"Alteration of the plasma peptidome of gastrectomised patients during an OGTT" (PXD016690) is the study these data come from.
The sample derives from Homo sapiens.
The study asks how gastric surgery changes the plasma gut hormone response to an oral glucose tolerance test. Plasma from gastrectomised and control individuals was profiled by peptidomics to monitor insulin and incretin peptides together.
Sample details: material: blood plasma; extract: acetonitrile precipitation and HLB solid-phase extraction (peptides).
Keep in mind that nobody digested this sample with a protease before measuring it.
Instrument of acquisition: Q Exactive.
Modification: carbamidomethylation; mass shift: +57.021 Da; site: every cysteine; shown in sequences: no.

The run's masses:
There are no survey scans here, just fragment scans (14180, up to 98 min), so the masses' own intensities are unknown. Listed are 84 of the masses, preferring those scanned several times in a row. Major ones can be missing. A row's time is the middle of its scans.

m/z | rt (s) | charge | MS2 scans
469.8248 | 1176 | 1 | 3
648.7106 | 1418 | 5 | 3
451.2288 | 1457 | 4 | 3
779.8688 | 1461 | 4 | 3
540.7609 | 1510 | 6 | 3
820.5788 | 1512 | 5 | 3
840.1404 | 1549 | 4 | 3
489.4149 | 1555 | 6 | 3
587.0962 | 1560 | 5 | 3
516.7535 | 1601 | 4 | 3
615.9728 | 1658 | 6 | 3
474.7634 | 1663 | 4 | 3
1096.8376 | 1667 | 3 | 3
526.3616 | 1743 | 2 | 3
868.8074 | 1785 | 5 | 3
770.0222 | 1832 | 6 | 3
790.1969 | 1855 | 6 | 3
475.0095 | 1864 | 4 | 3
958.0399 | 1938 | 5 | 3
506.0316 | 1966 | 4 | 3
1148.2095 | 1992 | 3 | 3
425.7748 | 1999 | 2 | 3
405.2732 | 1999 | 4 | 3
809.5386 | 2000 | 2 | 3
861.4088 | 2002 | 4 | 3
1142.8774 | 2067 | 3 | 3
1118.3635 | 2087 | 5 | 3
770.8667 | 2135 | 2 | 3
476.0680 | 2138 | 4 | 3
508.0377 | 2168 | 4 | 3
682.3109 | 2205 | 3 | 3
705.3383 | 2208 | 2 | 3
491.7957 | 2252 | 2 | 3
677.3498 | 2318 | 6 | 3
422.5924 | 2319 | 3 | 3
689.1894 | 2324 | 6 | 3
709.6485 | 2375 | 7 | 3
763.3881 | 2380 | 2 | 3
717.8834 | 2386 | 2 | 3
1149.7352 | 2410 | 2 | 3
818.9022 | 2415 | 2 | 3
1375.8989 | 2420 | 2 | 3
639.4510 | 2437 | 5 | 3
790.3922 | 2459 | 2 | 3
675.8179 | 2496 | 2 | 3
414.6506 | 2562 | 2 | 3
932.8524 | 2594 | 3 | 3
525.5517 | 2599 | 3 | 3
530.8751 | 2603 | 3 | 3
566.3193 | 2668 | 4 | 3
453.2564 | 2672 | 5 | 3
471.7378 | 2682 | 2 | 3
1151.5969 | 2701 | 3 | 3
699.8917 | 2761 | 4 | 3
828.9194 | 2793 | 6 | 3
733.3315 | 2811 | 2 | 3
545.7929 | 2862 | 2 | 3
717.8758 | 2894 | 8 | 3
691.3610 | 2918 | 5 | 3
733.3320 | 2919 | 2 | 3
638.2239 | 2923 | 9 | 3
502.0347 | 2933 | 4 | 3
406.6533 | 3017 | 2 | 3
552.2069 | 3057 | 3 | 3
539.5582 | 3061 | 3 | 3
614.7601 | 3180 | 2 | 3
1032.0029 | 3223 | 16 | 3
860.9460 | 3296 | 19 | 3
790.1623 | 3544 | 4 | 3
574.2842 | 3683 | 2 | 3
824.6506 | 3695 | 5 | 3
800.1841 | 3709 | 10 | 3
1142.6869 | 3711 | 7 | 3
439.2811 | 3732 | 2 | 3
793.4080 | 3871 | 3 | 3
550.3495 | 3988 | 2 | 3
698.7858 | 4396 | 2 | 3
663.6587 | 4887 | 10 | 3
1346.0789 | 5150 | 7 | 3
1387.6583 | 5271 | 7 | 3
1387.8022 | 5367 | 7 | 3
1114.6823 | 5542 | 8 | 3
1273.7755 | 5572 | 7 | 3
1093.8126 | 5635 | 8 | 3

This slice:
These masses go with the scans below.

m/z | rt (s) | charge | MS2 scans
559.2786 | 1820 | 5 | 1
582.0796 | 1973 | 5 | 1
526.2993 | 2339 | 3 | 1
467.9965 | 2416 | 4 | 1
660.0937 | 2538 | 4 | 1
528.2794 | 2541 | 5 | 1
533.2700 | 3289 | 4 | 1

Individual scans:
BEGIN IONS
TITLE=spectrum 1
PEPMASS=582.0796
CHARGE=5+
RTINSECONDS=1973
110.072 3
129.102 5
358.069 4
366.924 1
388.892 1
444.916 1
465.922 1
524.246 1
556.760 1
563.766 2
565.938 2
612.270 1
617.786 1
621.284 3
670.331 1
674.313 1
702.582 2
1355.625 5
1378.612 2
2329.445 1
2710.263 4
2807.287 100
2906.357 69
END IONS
Peak annotations: 110.072: imm H | 524.246: y4+ | 556.760: y9++ | 612.270: y10-H2O++ | 621.284: y10++ | 1355.625: y22++ | 1378.612: y11+ | 2710.263: y22+ | 2807.287: y23+ | 2906.357: precursor+
Peptide: VPDKTVRWCAVSEHEATKCQSFRD [0.90]

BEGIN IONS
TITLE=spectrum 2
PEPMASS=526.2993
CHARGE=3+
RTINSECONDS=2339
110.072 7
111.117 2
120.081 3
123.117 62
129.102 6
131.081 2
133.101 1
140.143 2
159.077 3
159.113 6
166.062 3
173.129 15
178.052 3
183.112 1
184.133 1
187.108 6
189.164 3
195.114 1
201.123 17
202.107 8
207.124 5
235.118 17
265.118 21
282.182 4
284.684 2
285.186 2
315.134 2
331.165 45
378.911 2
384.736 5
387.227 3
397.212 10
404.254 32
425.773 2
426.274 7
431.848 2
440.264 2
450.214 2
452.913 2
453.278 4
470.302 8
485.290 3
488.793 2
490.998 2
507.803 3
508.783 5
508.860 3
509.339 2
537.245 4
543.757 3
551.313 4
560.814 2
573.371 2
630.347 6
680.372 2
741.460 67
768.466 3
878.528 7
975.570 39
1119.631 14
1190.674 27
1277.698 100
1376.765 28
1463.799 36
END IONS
Peak annotations: 110.072: imm H | 131.081: internal SA-CO | 159.077: internal SA | 159.113: internal SV-CO | 173.129: a2+ | 183.112: b2-H2O+ | 187.108: internal SV | 201.123: b2+ | 207.124: internal PH-CO | 235.118: internal PH | 282.182: b3-H2O+ | 387.227: b4+ | 551.313: y11-H2O++ | 573.371: y5+ | 630.347: y13-H2O++ | 680.372: y14-NH3++ | 741.460: y7+ | 878.528: y8+ | 975.570: y9+ | 1119.631: y11+ | 1190.674: y12+ | 1277.698: y13+ | 1376.765: y14+ | 1463.799: y15+
Peptide: LSVSAGSPHPAIARLT [0.99]

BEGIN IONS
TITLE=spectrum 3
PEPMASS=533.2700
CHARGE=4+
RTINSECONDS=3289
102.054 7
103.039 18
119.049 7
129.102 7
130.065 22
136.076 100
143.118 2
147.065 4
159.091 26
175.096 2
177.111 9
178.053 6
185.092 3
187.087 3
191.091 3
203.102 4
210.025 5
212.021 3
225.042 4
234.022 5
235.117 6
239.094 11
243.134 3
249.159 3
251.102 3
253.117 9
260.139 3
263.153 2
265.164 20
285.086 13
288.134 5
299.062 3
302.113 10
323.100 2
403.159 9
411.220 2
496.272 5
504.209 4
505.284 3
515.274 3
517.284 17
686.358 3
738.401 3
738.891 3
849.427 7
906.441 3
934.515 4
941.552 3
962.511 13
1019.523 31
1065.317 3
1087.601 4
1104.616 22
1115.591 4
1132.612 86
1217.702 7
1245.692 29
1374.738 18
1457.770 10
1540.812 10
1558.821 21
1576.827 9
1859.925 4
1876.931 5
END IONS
Peak annotations: 102.054: imm E | 136.076: imm Y | 159.091: imm W | 185.092: internal TT-H2O | 203.102: internal TT | 243.134: internal IE | 253.117: y2+ | 260.139: internal TW-CO | 288.134: internal TW | 302.113: internal WD | 403.159: internal TWD | 504.209: internal TTWD | 505.284: b4-H2O+ | 686.358: b5+ | 738.401: b12++ | 849.427: b6+ | 934.515: a7+ | 962.511: b7+ | 1019.523: b8+ | 1104.616: a9+ | 1115.591: b9-NH3+ | 1132.612: b9+ | 1217.702: a10+ | 1245.692: b10+ | 1374.738: b11+ | 1457.770: b12-H2O+ | 1558.821: b13-H2O+ | 1576.827: b13+ | 1859.925: b15-H2O+
Peptide: KEKHYYIGIIETTWDYA [0.99]

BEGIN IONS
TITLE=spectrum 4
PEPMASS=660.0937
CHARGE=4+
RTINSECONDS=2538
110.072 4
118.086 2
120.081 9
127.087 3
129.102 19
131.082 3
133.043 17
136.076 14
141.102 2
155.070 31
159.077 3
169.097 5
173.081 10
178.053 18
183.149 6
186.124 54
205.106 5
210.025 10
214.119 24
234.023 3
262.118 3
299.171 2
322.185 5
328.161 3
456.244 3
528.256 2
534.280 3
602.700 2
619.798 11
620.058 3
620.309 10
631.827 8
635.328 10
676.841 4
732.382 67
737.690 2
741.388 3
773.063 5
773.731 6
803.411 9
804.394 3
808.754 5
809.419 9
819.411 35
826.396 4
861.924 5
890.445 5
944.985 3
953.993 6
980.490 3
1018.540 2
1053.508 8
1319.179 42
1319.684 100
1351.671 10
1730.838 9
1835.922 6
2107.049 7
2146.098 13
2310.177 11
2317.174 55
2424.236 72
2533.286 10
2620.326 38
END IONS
Peak annotations: 120.081: imm F | 131.082: internal AS-CO | 133.043: imm C(cam) | 136.076: imm Y | 159.077: internal AS | 186.124: a2+ | 214.119: b2+ | 262.118: internal NF | 299.171: internal AIN | 328.161: b3+ | 534.280: y4+ | 619.798: y11++ | 635.328: y5+ | 732.382: y6+ | 808.754: y21+++ | 819.411: y7+ | 861.924: y15++ | 890.445: y8+ | 944.985: b17-NH3++ | 953.993: y17++ | 1053.508: y9+ | 1319.179: precursor++ | 1319.684: precursor++ 13C | 1351.671: y12+ | 1835.922: y16+ | 2146.098: y19-NH3+ | 2310.177: y20+ | 2424.236: y21+
Peptide: NVNFQKAINEKLGQYASPTAKRC [0.99]

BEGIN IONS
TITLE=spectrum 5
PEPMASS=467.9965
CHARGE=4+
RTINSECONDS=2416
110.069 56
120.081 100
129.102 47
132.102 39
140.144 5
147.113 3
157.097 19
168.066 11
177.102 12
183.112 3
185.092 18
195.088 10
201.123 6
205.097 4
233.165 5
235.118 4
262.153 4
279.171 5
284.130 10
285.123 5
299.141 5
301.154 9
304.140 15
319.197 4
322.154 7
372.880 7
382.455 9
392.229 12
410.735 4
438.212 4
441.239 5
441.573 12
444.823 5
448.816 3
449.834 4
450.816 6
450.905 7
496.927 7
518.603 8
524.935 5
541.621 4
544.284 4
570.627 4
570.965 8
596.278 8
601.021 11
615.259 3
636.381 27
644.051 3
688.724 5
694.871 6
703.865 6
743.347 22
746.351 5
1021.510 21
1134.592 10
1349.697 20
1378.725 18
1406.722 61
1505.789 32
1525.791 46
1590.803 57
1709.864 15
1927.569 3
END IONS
Peak annotations: 110.069: imm H | 120.081: imm F | 132.102: y1+ | 157.097: a2+ | 177.102: internal GF-CO | 185.092: b2+ | 195.088: internal HG | 205.097: internal GF | 235.118: internal PH | 279.171: y2+ | 304.140: b3-H2O+ | 322.154: b3+ | 438.212: internal HGKD | 544.284: y5+ | 746.351: y7+ | 1021.510: y9+ | 1134.592: y10+ | 1378.725: b13-H2O+ | 1590.803: b15+
Peptide: SPHGKDLLFKDSAHGFL [0.99]

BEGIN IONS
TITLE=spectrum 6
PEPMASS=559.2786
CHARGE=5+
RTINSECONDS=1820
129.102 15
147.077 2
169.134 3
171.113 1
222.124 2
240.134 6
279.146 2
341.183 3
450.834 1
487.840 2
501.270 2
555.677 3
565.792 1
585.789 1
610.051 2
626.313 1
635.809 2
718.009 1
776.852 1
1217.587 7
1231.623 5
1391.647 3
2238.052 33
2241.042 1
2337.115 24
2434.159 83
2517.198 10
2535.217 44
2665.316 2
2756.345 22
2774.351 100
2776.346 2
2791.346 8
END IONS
Peak annotations: 240.134: b2-H2O+ | 341.183: b3-H2O+ | 501.270: y8++ | 555.677: precursor-H2O^5 | 565.792: y9++ | 1217.587: y20++ | 1231.623: y10+ | 1391.647: y11+ | 2238.052: y18+ | 2337.115: y19+ | 2434.159: y20+ | 2517.198: y21-H2O+ | 2535.217: y21+
Peptide: EKTPVSDRVTKCCTESLVNRRPC [0.90]

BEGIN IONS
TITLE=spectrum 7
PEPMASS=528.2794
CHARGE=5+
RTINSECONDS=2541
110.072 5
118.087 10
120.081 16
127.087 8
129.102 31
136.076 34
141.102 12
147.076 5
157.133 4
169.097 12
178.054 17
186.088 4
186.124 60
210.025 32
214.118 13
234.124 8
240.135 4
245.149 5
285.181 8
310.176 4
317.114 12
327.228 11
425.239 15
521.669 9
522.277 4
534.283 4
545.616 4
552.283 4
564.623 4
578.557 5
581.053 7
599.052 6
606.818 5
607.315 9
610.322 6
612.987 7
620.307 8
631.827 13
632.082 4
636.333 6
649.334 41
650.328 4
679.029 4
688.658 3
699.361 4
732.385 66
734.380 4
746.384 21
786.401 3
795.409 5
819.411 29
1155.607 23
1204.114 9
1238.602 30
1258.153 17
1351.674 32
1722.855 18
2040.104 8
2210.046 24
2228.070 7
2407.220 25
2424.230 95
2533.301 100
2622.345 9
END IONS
The same neutral mass as scan 4, at another charge and at about the same time. Shared peaks include that scan's b2+, y4+, y6+, y7+, y12+ and y21+.
Peak annotations: 120.081: imm F | 136.076: imm Y | 186.088: internal GQ | 186.124: a2+ | 214.118: b2+ | 534.283: y4+ | 636.333: y17+++ | 679.029: y18+++ | 732.385: y6+ | 819.411: y7+ | 1155.607: y20++ | 1204.114: y21-NH3++ | 1238.602: y11+ | 1351.674: y12+ | 1722.855: y15+ | 2407.220: y21-NH3+ | 2424.230: y21+
Peptide: NVNFQKAINEKLGQYASPTAKRC [0.90]

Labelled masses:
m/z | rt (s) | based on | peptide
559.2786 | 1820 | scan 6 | EKTPVSDRVTKCCTESLVNRRPC
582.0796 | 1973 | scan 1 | VPDKTVRWCAVSEHEATKCQSFRD
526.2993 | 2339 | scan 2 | LSVSAGSPHPAIARLT
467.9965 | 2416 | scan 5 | SPHGKDLLFKDSAHGFL
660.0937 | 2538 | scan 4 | NVNFQKAINEKLGQYASPTAKRC
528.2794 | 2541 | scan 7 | NVNFQKAINEKLGQYASPTAKRC
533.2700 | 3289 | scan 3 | KEKHYYIGIIETTWDYA